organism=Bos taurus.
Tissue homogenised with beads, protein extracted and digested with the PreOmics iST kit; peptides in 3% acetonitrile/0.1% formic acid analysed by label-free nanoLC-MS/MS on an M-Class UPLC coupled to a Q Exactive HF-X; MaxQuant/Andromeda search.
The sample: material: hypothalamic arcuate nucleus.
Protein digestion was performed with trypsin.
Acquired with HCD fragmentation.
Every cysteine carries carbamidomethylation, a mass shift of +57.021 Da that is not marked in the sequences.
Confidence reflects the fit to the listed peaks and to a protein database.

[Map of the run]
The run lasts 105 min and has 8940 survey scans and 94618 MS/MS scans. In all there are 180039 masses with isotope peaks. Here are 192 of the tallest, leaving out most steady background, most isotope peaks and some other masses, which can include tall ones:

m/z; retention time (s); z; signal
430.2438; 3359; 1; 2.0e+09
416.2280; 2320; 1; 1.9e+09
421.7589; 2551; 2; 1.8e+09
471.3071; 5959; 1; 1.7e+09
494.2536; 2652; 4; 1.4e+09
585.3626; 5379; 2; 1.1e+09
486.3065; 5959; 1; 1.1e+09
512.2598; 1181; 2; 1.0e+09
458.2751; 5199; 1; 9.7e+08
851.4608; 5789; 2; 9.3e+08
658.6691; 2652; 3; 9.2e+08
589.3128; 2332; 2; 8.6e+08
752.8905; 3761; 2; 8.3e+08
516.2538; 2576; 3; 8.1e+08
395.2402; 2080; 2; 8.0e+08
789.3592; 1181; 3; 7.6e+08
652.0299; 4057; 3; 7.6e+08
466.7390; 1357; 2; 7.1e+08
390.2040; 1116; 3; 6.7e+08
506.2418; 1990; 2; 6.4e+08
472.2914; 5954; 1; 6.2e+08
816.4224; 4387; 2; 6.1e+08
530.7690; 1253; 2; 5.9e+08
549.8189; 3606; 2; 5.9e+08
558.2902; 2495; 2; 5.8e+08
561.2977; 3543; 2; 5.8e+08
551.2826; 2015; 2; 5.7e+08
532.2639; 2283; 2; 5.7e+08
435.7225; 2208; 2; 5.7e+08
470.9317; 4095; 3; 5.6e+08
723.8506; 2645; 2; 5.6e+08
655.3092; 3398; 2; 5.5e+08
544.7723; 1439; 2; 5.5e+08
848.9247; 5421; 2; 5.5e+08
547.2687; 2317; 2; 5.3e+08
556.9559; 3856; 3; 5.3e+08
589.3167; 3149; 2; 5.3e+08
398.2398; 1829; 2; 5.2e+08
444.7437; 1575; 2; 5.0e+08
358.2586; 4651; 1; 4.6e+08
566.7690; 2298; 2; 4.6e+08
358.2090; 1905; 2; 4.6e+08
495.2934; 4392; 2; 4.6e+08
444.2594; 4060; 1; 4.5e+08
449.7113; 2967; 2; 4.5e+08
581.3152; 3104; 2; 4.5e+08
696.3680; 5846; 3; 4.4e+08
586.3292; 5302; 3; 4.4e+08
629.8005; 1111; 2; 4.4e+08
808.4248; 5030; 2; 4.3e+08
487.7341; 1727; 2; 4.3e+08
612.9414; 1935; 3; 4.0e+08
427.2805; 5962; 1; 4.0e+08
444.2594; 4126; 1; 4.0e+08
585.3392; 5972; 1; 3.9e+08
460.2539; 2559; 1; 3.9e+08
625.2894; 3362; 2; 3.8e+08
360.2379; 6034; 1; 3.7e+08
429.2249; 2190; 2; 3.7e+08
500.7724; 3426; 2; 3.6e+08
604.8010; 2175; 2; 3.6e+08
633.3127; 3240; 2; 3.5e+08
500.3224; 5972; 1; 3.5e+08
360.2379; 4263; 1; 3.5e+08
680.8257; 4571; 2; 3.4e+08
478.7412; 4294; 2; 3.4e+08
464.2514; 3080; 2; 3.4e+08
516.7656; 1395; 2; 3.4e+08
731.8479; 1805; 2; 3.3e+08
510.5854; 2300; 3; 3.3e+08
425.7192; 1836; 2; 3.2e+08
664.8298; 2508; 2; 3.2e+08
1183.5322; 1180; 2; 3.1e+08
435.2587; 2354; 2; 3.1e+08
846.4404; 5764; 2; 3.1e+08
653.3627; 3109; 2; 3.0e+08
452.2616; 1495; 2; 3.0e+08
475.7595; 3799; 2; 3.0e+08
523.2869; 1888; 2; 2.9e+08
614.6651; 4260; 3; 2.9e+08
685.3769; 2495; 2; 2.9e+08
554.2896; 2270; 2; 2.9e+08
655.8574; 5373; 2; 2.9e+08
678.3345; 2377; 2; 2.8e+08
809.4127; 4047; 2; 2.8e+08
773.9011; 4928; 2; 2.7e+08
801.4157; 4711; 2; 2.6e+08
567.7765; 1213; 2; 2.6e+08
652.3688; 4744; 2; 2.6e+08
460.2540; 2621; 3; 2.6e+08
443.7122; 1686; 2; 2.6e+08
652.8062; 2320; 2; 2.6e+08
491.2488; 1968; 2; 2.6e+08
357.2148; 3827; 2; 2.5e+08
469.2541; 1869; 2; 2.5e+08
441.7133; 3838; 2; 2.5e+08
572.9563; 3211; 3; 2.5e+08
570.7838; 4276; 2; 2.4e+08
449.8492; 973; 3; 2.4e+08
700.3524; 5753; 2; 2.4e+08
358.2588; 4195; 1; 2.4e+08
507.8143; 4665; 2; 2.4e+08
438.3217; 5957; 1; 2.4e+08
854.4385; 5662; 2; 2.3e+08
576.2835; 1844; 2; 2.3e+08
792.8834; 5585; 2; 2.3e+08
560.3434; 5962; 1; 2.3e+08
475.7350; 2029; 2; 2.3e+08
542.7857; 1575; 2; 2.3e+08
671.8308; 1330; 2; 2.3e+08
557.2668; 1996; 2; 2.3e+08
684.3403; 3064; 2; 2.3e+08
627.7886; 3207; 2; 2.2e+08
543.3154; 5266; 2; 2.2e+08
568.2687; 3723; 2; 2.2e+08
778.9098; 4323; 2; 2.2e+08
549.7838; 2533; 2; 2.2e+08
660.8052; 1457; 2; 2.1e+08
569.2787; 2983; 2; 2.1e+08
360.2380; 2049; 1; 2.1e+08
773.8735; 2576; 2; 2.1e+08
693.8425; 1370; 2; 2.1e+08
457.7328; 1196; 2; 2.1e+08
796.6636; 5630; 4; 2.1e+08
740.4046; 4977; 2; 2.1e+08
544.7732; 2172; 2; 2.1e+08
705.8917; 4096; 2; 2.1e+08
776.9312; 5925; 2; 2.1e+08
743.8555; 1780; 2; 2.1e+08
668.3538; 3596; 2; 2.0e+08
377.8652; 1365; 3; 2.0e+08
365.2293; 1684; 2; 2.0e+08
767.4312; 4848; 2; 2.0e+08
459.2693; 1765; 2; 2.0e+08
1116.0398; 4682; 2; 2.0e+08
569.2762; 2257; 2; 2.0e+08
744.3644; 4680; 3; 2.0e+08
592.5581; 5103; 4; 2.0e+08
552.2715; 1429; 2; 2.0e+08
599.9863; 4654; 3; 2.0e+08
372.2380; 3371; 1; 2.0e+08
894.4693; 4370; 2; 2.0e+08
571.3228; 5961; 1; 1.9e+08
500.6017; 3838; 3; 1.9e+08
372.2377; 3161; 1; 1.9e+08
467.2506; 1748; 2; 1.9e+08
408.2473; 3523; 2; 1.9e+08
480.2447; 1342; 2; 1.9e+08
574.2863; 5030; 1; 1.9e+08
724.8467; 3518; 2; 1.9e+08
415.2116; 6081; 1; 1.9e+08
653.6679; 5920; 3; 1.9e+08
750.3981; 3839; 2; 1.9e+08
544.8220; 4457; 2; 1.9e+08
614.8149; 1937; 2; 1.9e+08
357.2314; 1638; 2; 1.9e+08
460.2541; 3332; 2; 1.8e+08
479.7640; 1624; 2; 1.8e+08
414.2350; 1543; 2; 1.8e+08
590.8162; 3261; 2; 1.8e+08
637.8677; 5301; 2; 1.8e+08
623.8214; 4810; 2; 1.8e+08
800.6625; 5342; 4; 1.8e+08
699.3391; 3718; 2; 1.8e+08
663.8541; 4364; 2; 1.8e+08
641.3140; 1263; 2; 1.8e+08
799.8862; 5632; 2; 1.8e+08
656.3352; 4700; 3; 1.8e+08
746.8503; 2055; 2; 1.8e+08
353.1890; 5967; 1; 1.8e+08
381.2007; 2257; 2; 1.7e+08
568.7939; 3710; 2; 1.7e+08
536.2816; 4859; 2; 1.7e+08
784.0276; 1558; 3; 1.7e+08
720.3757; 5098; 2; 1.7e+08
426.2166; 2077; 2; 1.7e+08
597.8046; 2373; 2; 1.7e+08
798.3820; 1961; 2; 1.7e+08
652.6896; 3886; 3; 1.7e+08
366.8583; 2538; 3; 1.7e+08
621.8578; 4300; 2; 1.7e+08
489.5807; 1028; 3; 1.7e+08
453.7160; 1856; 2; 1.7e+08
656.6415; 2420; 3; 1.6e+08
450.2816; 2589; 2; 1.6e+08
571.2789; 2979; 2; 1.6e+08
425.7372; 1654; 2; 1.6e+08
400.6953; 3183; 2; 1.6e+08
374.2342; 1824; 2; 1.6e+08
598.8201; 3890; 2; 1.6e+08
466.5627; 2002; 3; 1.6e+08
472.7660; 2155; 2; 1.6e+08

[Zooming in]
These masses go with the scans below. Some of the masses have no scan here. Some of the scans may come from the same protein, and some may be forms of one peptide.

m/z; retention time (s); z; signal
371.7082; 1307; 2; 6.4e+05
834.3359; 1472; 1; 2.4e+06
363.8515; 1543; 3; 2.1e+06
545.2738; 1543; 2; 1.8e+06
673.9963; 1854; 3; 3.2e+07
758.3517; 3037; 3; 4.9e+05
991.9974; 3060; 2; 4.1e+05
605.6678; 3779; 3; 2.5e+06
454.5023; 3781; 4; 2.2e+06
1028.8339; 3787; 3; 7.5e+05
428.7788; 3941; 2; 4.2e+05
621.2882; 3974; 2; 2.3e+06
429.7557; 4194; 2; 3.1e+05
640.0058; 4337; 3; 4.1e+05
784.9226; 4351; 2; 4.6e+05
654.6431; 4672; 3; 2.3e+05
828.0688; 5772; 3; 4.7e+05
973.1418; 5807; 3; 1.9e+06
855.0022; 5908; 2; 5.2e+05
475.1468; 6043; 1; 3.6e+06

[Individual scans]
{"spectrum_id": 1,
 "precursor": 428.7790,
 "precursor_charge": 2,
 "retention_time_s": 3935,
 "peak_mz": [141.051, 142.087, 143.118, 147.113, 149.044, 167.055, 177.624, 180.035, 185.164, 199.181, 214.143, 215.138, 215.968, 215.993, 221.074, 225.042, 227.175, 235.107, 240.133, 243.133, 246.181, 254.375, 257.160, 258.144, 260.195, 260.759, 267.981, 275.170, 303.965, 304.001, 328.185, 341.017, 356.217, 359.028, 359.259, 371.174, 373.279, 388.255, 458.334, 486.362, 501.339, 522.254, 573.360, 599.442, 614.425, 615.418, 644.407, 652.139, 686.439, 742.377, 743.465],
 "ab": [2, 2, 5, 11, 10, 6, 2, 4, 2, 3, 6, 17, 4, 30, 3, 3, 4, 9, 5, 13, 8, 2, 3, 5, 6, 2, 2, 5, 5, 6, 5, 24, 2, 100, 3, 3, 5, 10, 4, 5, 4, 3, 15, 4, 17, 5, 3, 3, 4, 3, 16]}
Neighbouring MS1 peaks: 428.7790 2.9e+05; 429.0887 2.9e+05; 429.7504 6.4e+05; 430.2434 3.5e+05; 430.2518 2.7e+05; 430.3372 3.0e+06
Sequence: LELLLQK
Probability correct: 65%
Competing matches: IELLLQK [25%]
Assigned peaks (first sequence): y1 at 147.113; a2 at 215.138; b2 at 243.133; y2-H2O at 257.160; y2-NH3 at 258.144; y2 at 275.170; b3 at 356.217; y3 at 388.255; y4 at 501.339; y5 at 614.425; y6 at 743.465

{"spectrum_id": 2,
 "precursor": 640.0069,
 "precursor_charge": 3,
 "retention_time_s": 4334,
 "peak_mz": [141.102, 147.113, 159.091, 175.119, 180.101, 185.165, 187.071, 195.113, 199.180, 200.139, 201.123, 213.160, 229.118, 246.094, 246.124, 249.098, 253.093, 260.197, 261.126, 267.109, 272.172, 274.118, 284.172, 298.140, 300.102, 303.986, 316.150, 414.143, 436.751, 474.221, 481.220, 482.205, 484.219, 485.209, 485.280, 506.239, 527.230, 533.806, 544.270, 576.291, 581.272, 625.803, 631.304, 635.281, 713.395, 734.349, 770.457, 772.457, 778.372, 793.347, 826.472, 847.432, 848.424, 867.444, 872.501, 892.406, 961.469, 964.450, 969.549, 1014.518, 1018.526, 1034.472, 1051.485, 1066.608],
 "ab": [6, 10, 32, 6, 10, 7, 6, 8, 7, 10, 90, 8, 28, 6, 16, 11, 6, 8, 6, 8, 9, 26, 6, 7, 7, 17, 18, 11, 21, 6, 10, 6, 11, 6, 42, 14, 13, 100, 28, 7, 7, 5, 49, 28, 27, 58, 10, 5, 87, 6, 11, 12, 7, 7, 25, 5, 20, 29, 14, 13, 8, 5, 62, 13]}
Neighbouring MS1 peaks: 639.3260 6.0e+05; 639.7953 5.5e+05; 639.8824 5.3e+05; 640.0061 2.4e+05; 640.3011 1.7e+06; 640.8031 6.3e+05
Sequence: DHSPQLDVSLLGSSVVHK
Probability correct: 90%
Competing matches: none in contention
Assigned peaks: y1 at 147.113; b2 at 253.093; b5-H2O^2+ at 274.118; y2 at 284.172; b9-H2O^2+ at 481.220; y7 at 713.395; b7 at 793.347; y8 at 826.472
Looks chimeric with: DISWFSPNGEK/2 at m/z 640.30, with b2 at 229.118; b3 at 316.150; y5 at 544.270; y6 at 631.304; y7 at 778.372; y8 at 964.450; y9 at 1051.485

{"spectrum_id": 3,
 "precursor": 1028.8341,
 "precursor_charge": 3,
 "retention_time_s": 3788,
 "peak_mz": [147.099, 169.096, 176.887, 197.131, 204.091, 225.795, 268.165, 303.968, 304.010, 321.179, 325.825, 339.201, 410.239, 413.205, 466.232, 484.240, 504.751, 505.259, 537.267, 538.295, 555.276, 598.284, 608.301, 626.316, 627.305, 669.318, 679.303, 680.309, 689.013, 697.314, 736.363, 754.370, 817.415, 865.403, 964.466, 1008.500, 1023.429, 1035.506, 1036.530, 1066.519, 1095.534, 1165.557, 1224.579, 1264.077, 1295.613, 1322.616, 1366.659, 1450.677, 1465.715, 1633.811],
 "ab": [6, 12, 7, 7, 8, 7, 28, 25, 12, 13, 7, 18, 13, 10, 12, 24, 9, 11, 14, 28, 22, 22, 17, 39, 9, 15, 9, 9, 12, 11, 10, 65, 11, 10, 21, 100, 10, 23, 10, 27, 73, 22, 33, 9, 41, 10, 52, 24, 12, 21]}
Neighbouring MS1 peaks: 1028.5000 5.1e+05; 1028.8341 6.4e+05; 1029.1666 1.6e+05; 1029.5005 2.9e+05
Sequence: SEPVAAAQPAGSPGETPAVAAESPELANYSSK at M+1
Probability correct: 99%
Competing matches: none in contention
Assigned peaks: int. PA at 169.096; int. PV at 197.131; int. PVA at 268.165; y3 at 321.179; int. PVAA at 339.201; int. PVAAA at 410.239; b4 at 413.205; b5-H2O at 466.232; b5 at 484.240; y9^2+ at 504.751; b6-H2O at 537.267; int. PVAAAQ at 538.295; b6 at 555.276; y5 at 598.284; b7-H2O at 608.301; b7 at 626.316; y6 at 669.318; b8-H2O at 736.363; b8 at 754.370; y16^2+ at 817.415; y9 at 1008.500; b12 at 1066.519; y10 at 1095.534; y24^2+ at 1165.557; y11 at 1224.579; y12 at 1295.613; y13 at 1366.659; b16 at 1450.677; y14 at 1465.715; y16 at 1633.811

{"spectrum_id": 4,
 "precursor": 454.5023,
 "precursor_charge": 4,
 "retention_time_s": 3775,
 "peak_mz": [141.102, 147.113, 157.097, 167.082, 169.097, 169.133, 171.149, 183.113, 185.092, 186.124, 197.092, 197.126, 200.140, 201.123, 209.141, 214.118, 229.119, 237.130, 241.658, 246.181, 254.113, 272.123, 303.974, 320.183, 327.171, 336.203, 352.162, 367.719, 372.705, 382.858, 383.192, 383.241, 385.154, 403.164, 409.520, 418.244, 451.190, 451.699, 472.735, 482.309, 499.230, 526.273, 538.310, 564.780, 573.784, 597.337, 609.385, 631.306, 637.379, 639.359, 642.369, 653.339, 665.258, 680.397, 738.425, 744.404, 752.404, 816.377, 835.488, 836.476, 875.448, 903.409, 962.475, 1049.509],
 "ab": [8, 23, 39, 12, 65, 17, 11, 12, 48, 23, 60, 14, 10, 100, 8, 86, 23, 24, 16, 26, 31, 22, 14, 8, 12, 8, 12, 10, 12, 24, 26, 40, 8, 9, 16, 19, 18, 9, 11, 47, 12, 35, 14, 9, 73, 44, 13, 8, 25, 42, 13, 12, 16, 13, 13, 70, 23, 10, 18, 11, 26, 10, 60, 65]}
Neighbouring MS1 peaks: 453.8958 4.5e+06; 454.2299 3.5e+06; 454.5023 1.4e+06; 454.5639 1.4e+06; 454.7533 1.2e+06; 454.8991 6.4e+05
Sequence: DLDPARVNVPVIGGHAGK
Probability correct: 90%
Competing matches: none in contention
Assigned peaks: y1 at 147.113; y2-H2O at 186.124; a2 at 201.123; b2 at 229.119; y7^2+ at 320.183; y9^2+ at 418.244; y6 at 526.273; y7 at 639.359; y8 at 738.425
Looks chimeric with: VNPSSMFDVHVK/3 at m/z 453.90, with b2 at 214.118; y2 at 246.181; y3 at 383.241; y4 at 482.309; y5 at 597.337; y6 at 744.404; y7 at 875.448; y8 at 962.475; y9 at 1049.509

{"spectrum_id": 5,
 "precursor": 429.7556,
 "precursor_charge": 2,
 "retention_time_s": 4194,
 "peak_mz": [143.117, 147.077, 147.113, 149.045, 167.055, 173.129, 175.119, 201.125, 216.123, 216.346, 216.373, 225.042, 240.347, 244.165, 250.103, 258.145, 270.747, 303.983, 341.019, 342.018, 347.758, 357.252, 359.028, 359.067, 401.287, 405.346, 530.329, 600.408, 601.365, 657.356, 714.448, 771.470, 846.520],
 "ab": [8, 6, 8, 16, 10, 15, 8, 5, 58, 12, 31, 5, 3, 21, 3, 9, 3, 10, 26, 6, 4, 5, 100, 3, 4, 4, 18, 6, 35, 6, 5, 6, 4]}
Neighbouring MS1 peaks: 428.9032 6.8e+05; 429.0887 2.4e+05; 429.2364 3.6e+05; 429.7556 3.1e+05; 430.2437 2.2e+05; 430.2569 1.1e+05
Sequence: SGLAELLR
Probability correct: 99%
Competing matches: none in contention
Assigned peaks: y1 at 175.119; b3 at 258.145; y3 at 401.287; y4 at 530.329; y5 at 601.365; y6 at 714.448; y7 at 771.470

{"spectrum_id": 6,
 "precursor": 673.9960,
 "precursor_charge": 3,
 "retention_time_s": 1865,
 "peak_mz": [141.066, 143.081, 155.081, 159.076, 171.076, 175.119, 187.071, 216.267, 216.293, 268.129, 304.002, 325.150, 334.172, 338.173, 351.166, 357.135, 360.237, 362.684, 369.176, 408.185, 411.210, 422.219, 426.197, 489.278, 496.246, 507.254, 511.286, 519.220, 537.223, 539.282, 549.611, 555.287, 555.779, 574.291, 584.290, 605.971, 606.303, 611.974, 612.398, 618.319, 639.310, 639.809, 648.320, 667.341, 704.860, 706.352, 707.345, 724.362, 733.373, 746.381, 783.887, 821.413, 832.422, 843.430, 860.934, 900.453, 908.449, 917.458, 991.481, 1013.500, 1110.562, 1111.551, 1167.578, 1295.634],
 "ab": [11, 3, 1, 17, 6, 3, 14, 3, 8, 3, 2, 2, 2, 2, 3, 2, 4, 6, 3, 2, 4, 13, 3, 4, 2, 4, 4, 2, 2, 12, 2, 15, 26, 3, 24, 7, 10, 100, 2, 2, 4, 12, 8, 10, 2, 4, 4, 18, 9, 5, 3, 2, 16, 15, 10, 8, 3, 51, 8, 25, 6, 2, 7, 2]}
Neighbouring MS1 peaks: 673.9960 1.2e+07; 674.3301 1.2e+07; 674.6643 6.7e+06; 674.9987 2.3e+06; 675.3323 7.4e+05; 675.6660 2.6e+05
Sequence: unknown

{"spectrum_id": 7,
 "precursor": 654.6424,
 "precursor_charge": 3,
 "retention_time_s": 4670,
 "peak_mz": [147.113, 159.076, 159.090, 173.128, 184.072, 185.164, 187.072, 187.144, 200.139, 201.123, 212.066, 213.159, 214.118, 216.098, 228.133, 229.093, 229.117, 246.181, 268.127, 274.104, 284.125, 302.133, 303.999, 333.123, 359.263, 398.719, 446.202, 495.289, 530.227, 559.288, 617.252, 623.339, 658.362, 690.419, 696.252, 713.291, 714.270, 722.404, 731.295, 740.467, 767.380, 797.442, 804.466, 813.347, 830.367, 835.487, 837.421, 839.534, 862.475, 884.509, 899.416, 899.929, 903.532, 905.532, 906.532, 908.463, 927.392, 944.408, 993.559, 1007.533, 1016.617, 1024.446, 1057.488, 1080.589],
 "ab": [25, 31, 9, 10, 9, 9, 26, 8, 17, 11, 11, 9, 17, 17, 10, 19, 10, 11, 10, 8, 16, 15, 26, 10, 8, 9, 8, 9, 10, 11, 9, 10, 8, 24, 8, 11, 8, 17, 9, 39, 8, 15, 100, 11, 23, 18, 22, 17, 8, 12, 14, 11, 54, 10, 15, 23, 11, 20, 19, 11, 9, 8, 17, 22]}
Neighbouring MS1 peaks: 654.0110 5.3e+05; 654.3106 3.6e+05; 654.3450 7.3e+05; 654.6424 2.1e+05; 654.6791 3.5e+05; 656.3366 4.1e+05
Sequence: unknown
A peptide near this m/z would explain some peaks: DASQQSNVNLVNAM(ox)LLVK/3 at m/z 654.01, with y1 at 147.113; b2 at 187.072; y2 at 246.181; b3 at 274.104; y3 at 359.263; b6 at 617.252; y6 at 690.419; b7 at 731.295; y7 at 804.466; b8 at 830.367; y8 at 903.532; b9 at 944.408; y9 at 1016.617; b10 at 1057.488

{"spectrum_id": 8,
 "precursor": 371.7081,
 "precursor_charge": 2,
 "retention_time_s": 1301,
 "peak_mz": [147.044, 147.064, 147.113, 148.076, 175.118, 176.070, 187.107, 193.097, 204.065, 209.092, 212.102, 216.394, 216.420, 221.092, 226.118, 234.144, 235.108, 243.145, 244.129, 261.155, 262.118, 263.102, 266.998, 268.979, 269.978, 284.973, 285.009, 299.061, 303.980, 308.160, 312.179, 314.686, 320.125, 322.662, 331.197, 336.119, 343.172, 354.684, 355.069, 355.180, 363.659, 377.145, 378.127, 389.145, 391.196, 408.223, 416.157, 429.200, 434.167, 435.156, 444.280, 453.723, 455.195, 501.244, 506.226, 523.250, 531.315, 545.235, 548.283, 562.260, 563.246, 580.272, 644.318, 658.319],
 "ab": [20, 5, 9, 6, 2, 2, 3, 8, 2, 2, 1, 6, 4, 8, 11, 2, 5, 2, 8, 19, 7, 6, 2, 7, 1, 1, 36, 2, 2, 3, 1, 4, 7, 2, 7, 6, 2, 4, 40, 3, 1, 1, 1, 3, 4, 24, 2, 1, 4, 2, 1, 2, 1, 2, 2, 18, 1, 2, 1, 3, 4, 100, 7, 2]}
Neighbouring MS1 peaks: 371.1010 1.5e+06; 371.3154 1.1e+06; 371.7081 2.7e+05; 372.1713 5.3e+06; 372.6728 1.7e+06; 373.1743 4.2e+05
Sequence: NPSLPSK
Probability correct: 90%
Competing matches: none in contention
Assigned peaks: y1 at 147.113; b2 at 212.102; y2 at 234.144; y6^2+ at 314.686; y3 at 331.197; y4 at 444.280; y5 at 531.315

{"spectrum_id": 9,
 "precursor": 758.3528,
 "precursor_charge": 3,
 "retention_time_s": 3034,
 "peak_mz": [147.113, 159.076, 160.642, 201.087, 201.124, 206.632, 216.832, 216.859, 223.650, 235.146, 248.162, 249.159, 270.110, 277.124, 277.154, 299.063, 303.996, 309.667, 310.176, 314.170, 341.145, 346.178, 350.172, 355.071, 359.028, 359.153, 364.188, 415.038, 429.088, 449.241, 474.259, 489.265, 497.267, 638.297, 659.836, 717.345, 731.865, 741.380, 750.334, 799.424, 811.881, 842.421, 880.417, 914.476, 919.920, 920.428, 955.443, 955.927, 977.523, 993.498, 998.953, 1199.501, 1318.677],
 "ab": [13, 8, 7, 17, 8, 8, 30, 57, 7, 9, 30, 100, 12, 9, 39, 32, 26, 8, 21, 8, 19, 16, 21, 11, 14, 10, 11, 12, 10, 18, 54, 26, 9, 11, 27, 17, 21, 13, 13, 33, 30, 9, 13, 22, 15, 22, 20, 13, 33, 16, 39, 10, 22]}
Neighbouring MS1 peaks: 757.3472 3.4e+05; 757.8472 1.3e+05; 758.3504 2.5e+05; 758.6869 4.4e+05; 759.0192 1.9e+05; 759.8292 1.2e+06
Sequence: YLSASECGSPIDGHPEVPETK
Probability correct: 99%
Competing matches: none in contention
Assigned peaks: y1 at 147.113; int. SA at 159.076; int. LS at 201.124; y2 at 248.162; a2 at 249.159; b2 at 277.154; b3-H2O at 346.178; b3 at 364.188; y4 at 474.259; y12^2+ at 659.836; y14^2+ at 731.865; y7 at 799.424; y15^2+ at 811.881; y17^2+ at 919.920; y17^2+ 13C at 920.428; y18^2+ at 955.443; y9 at 993.498; y19^2+ at 998.953; y12 at 1318.677

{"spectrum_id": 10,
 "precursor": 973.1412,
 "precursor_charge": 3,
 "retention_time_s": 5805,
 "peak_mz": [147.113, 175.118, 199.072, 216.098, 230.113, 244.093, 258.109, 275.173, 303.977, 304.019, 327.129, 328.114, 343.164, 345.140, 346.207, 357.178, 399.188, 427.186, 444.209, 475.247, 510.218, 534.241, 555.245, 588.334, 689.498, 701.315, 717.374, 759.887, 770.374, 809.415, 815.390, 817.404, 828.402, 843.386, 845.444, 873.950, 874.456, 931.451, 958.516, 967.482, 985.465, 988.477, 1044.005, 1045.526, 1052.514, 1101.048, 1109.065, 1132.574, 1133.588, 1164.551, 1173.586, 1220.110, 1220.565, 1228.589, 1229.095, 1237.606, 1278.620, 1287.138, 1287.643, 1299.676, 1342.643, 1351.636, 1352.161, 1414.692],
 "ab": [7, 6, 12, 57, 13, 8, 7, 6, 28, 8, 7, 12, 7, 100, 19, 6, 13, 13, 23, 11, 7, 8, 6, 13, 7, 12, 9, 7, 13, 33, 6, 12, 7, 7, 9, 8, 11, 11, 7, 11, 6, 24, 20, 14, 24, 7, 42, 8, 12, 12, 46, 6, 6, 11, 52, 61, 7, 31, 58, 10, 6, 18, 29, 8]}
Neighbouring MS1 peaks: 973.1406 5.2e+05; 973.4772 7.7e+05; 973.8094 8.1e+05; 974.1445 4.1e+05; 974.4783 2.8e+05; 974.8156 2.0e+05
Sequence: TNEVQELQNDLDRETSSLQELEAQK
Probability correct: 99%
Competing matches: none in contention
Assigned peaks: y1 at 147.113; b2-NH3 at 199.072; b2 at 216.098; int. QE-CO at 230.113; int. NE at 244.093; int. QE at 258.109; y2 at 275.173; b3-H2O at 327.129; b3-NH3 at 328.114; b3 at 345.140; y3 at 346.207; int. EVQ at 357.178; b4-NH3 at 427.186; b4 at 444.209; y4 at 475.247; b5-NH3 at 555.245; y5 at 588.334; b6 at 701.315; y6 at 717.374; y13^2+ at 759.887; y14^2+ at 817.404; y7-NH3 at 828.402; y7 at 845.444; y15^2+ at 873.950; y15^2+ 13C at 874.456; y16^2+ at 931.451; y8 at 958.516; parent-NH3^3+ at 967.482; y17^2+ at 988.477; y18-NH3^2+ at 1044.005; y18^2+ at 1052.514; y19^2+ at 1109.065; y10 at 1132.574; y20-H2O^2+ at 1164.551; y20^2+ at 1173.586; y21-H2O^2+ at 1228.589; y21-NH3^2+ at 1229.095; y21^2+ at 1237.606; y22-NH3^2+ at 1278.620; y22^2+ at 1287.138; y22^2+ 13C at 1287.643; y23-H2O^2+ at 1342.643; y23^2+ at 1351.636

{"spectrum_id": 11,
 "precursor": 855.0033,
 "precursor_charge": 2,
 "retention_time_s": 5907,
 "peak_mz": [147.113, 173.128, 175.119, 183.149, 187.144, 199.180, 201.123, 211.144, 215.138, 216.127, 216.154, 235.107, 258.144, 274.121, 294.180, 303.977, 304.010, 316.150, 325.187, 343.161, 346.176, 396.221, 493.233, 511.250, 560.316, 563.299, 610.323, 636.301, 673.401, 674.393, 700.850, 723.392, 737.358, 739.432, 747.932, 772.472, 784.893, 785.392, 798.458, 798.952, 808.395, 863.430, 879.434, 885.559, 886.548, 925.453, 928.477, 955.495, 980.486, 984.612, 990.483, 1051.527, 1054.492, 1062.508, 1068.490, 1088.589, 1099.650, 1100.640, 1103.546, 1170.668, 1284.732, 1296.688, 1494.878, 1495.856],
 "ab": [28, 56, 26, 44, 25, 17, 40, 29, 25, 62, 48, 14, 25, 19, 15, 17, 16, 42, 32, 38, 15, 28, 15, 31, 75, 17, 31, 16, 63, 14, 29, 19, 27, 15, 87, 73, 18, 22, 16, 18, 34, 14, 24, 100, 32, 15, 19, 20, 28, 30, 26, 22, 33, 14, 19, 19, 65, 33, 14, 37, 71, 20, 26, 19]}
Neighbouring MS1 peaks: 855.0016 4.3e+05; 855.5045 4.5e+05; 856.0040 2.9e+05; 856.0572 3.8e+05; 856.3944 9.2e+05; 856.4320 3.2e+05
Sequence: ITPLNADVIVLGLQSR
Probability correct: 99%
Competing matches: none in contention
Assigned peaks: y1 at 175.119; a2 at 187.144; b2 at 215.138; b3-H2O at 294.180; int. PLN at 325.187; int. PLNAD at 511.250; y5 at 560.316; int. PLNADV at 610.323; y6 at 673.401; y14-NH3^2+ at 739.432; y14^2+ at 747.932; y7 at 772.472; y15^2+ at 798.458; y15^2+ 13C at 798.952; y8 at 885.559; y9 at 984.612; y10 at 1099.650; y11 at 1170.668; y12 at 1284.732; y14 at 1494.878

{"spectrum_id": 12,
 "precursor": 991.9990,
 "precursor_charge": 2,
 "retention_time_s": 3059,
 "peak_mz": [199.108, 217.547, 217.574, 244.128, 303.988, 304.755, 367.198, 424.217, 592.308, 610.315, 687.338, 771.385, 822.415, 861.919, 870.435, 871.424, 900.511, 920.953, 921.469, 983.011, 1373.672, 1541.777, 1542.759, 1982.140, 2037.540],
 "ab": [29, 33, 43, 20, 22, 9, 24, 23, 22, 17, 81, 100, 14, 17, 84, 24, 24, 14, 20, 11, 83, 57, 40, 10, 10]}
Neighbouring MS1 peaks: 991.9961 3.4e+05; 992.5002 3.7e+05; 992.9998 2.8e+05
Sequence: AATPTPAPDCTPVNSATALK
Probability correct: 90%
Competing matches: none in contention
Assigned peaks: int. TP at 199.108; b3 at 244.128; int. PTPA at 367.198; b5-H2O at 424.217; b7-H2O at 592.308; b7 at 610.315; y13^2+ at 687.338; y15^2+ at 771.385; y17-NH3^2+ at 861.919; y17^2+ at 870.435; y9 at 900.511; y18^2+ at 920.953; y13 at 1373.672; y15 at 1541.777

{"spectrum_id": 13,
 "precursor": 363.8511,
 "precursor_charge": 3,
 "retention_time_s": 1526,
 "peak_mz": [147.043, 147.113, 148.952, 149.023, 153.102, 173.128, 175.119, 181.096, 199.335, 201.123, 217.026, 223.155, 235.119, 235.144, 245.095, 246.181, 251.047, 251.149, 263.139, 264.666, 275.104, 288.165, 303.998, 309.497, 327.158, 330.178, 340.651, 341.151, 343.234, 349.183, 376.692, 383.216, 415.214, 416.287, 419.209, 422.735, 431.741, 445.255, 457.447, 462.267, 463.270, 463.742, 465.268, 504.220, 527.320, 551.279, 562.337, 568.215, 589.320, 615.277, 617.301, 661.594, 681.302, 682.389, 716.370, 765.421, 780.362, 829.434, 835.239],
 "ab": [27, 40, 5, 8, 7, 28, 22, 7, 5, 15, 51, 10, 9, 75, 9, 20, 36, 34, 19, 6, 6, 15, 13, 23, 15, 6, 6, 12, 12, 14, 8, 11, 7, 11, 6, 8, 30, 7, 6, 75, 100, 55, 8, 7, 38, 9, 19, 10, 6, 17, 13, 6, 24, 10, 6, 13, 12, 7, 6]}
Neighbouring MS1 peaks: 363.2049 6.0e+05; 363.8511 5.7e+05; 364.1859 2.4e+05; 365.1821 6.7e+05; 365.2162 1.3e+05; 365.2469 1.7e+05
Sequence: YPM(ox)EHGIVK
Probability correct: 90%
Competing matches: none in contention
Assigned peaks: y1 at 147.113; y2 at 246.181; y8^3+ at 309.497; y7-CH4SO^2+ at 383.216; y7^2+ at 415.214; y4 at 416.287; y8-CH4SO^2+ at 431.741; y8^2+ at 463.742; y6 at 682.389; y7-CH4SO at 765.421; b7-CH4SO at 780.362

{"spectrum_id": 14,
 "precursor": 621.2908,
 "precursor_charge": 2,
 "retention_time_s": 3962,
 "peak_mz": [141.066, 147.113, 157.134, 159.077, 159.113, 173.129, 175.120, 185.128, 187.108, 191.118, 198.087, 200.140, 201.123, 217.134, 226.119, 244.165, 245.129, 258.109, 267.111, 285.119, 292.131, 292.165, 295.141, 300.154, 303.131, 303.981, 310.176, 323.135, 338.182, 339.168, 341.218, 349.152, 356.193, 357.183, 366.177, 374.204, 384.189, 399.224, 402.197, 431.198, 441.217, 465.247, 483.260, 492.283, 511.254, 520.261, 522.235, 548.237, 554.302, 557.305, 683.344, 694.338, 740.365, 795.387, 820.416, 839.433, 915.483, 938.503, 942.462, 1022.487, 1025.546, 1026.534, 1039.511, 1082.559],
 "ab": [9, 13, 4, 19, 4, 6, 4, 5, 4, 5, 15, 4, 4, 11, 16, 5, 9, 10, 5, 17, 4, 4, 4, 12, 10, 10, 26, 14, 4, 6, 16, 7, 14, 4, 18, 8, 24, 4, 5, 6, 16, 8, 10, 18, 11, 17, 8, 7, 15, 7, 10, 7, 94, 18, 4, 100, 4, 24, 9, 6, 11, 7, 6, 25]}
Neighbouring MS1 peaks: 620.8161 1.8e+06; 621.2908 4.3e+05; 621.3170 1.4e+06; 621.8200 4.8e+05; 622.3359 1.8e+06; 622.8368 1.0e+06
Sequence: SDPFTSDPFTK
Probability correct: 90%
Competing matches: none in contention
Assigned peaks: y1 at 147.113; y4 at 492.283; y9-H2O^2+ at 511.254; y9^2+ at 520.261; b5 at 548.237; y6 at 694.338; y7 at 795.387; y8 at 942.462; y9-NH3 at 1022.487; y9 at 1039.511
Looks chimeric with: GTGSVVGELMYK/2 at m/z 620.82, with b2 at 159.077; b4 at 303.131; y2 at 310.176; b5 at 402.197; y3 at 441.217; y4 at 554.302; y5 at 683.344; y6 at 740.365; y7 at 839.433; y8 at 938.503; y10 at 1082.559

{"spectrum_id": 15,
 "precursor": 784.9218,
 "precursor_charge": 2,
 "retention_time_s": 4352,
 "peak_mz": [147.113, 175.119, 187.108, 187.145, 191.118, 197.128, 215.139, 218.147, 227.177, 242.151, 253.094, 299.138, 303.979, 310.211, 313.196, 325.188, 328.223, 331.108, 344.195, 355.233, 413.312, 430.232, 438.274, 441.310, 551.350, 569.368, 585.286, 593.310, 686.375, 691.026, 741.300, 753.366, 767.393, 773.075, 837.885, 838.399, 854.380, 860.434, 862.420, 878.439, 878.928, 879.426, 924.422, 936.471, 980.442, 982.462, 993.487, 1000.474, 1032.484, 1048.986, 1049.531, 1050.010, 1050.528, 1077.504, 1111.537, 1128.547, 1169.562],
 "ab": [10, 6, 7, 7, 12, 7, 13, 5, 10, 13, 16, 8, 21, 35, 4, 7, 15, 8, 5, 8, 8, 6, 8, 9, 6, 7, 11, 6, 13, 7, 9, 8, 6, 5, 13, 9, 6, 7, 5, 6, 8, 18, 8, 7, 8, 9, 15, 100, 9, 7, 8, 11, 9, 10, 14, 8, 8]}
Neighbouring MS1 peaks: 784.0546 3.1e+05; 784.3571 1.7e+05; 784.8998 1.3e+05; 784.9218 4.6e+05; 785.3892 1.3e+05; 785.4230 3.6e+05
Sequence: LTLLQPGCPEAEIK
Probability correct: 90%
Competing matches: none in contention
Assigned peaks: y1 at 147.113; a2 at 187.145; b2-H2O at 197.128; b2 at 215.139; b3-H2O at 310.211; b3 at 328.223; int. LLQ at 355.233; a4 at 413.312; b4 at 441.310; b5-H2O at 551.350; b5 at 569.368; y6 at 686.375; y9-H2O at 982.462; y9 at 1000.474; y10 at 1128.547

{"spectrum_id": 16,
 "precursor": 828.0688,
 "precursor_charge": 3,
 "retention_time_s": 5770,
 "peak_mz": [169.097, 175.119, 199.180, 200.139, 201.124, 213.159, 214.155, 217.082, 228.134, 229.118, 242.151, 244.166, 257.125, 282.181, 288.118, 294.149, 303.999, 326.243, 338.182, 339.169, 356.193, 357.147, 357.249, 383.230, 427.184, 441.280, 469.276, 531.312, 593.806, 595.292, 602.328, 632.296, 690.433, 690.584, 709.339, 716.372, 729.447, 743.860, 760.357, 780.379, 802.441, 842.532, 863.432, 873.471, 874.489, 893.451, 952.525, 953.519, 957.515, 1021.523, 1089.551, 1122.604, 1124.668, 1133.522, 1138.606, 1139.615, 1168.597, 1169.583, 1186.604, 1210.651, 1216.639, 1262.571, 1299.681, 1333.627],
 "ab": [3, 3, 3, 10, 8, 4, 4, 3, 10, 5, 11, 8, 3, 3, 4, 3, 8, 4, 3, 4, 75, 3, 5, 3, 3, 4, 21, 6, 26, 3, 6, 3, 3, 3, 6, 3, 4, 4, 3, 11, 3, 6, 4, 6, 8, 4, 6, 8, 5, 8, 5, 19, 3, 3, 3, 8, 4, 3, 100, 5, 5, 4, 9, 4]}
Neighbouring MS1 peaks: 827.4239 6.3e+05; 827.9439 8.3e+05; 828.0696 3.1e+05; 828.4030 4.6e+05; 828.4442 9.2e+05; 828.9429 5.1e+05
Sequence: LPEFGHFASFEAQGALANMAVM(ox)K
Probability correct: 85%
Competing matches: LPEFGHFASFEAQGALANM(ox)AVMK [5%]
Assigned peaks (first sequence): y2 at 294.149; y5 at 595.292; y6 at 709.339; y7-CH4SO at 716.372; y7 at 780.379; y8 at 893.451; y10-CH4SO at 957.515; y10 at 1021.523; b10 at 1133.522; b11 at 1262.571; b12 at 1333.627
Looks chimeric with: NLQIPPEDLIDM(ox)LK/2 at m/z 827.94, with b2 at 228.134; b3 at 356.193; b4 at 469.276; y9 at 1089.551; y10 at 1186.604; y11 at 1299.681

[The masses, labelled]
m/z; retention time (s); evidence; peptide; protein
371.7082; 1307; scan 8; NPSLPSK; EPS15L1
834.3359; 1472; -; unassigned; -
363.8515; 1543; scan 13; YPM(ox)EHGIVK; ACTR1A
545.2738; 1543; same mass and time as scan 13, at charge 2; YPM(ox)EHGIVK; ACTR1A
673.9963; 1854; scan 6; unassigned; -
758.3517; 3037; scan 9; YLSASECGSPIDGHPEVPETK; AFAP1L2
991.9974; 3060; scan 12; AATPTPAPDCTPVNSATALK; AFAP1L2
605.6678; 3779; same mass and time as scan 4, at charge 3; DLDPARVNVPVIGGHAGK; MDH2
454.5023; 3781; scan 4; DLDPARVNVPVIGGHAGK; MDH2
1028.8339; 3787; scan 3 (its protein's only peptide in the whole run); SEPVAAAQPAGSPGETPAVAAESPELANYSSK at M+1; HINT3 (rests on one peptide)
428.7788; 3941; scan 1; LELLLQK (I or L uncertain); STAG2
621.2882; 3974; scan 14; SDPFTSDPFTK; EPS15L1
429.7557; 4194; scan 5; SGLAELLR; AFAP1L2
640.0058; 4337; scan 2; DHSPQLDVSLLGSSVVHK; AFAP1L2
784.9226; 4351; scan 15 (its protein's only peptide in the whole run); LTLLQPGCPEAEIK; CTIF (rests on one peptide)
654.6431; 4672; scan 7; unassigned; -
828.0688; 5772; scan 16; LPEFGHFASFEAQGALANMAVM(ox)K (site uncertain); BOLA-DRA
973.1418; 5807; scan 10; TNEVQELQNDLDRETSSLQELEAQK; EPS15L1
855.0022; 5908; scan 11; ITPLNADVIVLGLQSR; AFAP1L2
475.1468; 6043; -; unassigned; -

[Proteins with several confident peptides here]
- Scans 2, 5, 9, 11 and 12: 5 peptides of Actin filament-associated protein 1-like 2 (AFAP1L2, Q17R10). These scans cover residues 35-42, 211-228, 241-256, 301-321 and 771-790 of its 817 residues.
- Scans 8, 10 and 14: 3 peptides of Epidermal growth factor receptor substrate 15-like 1 (EPS15L1, A0A3Q1MMI6). These scans cover residues 500-524 and 766-783 of its 992 residues.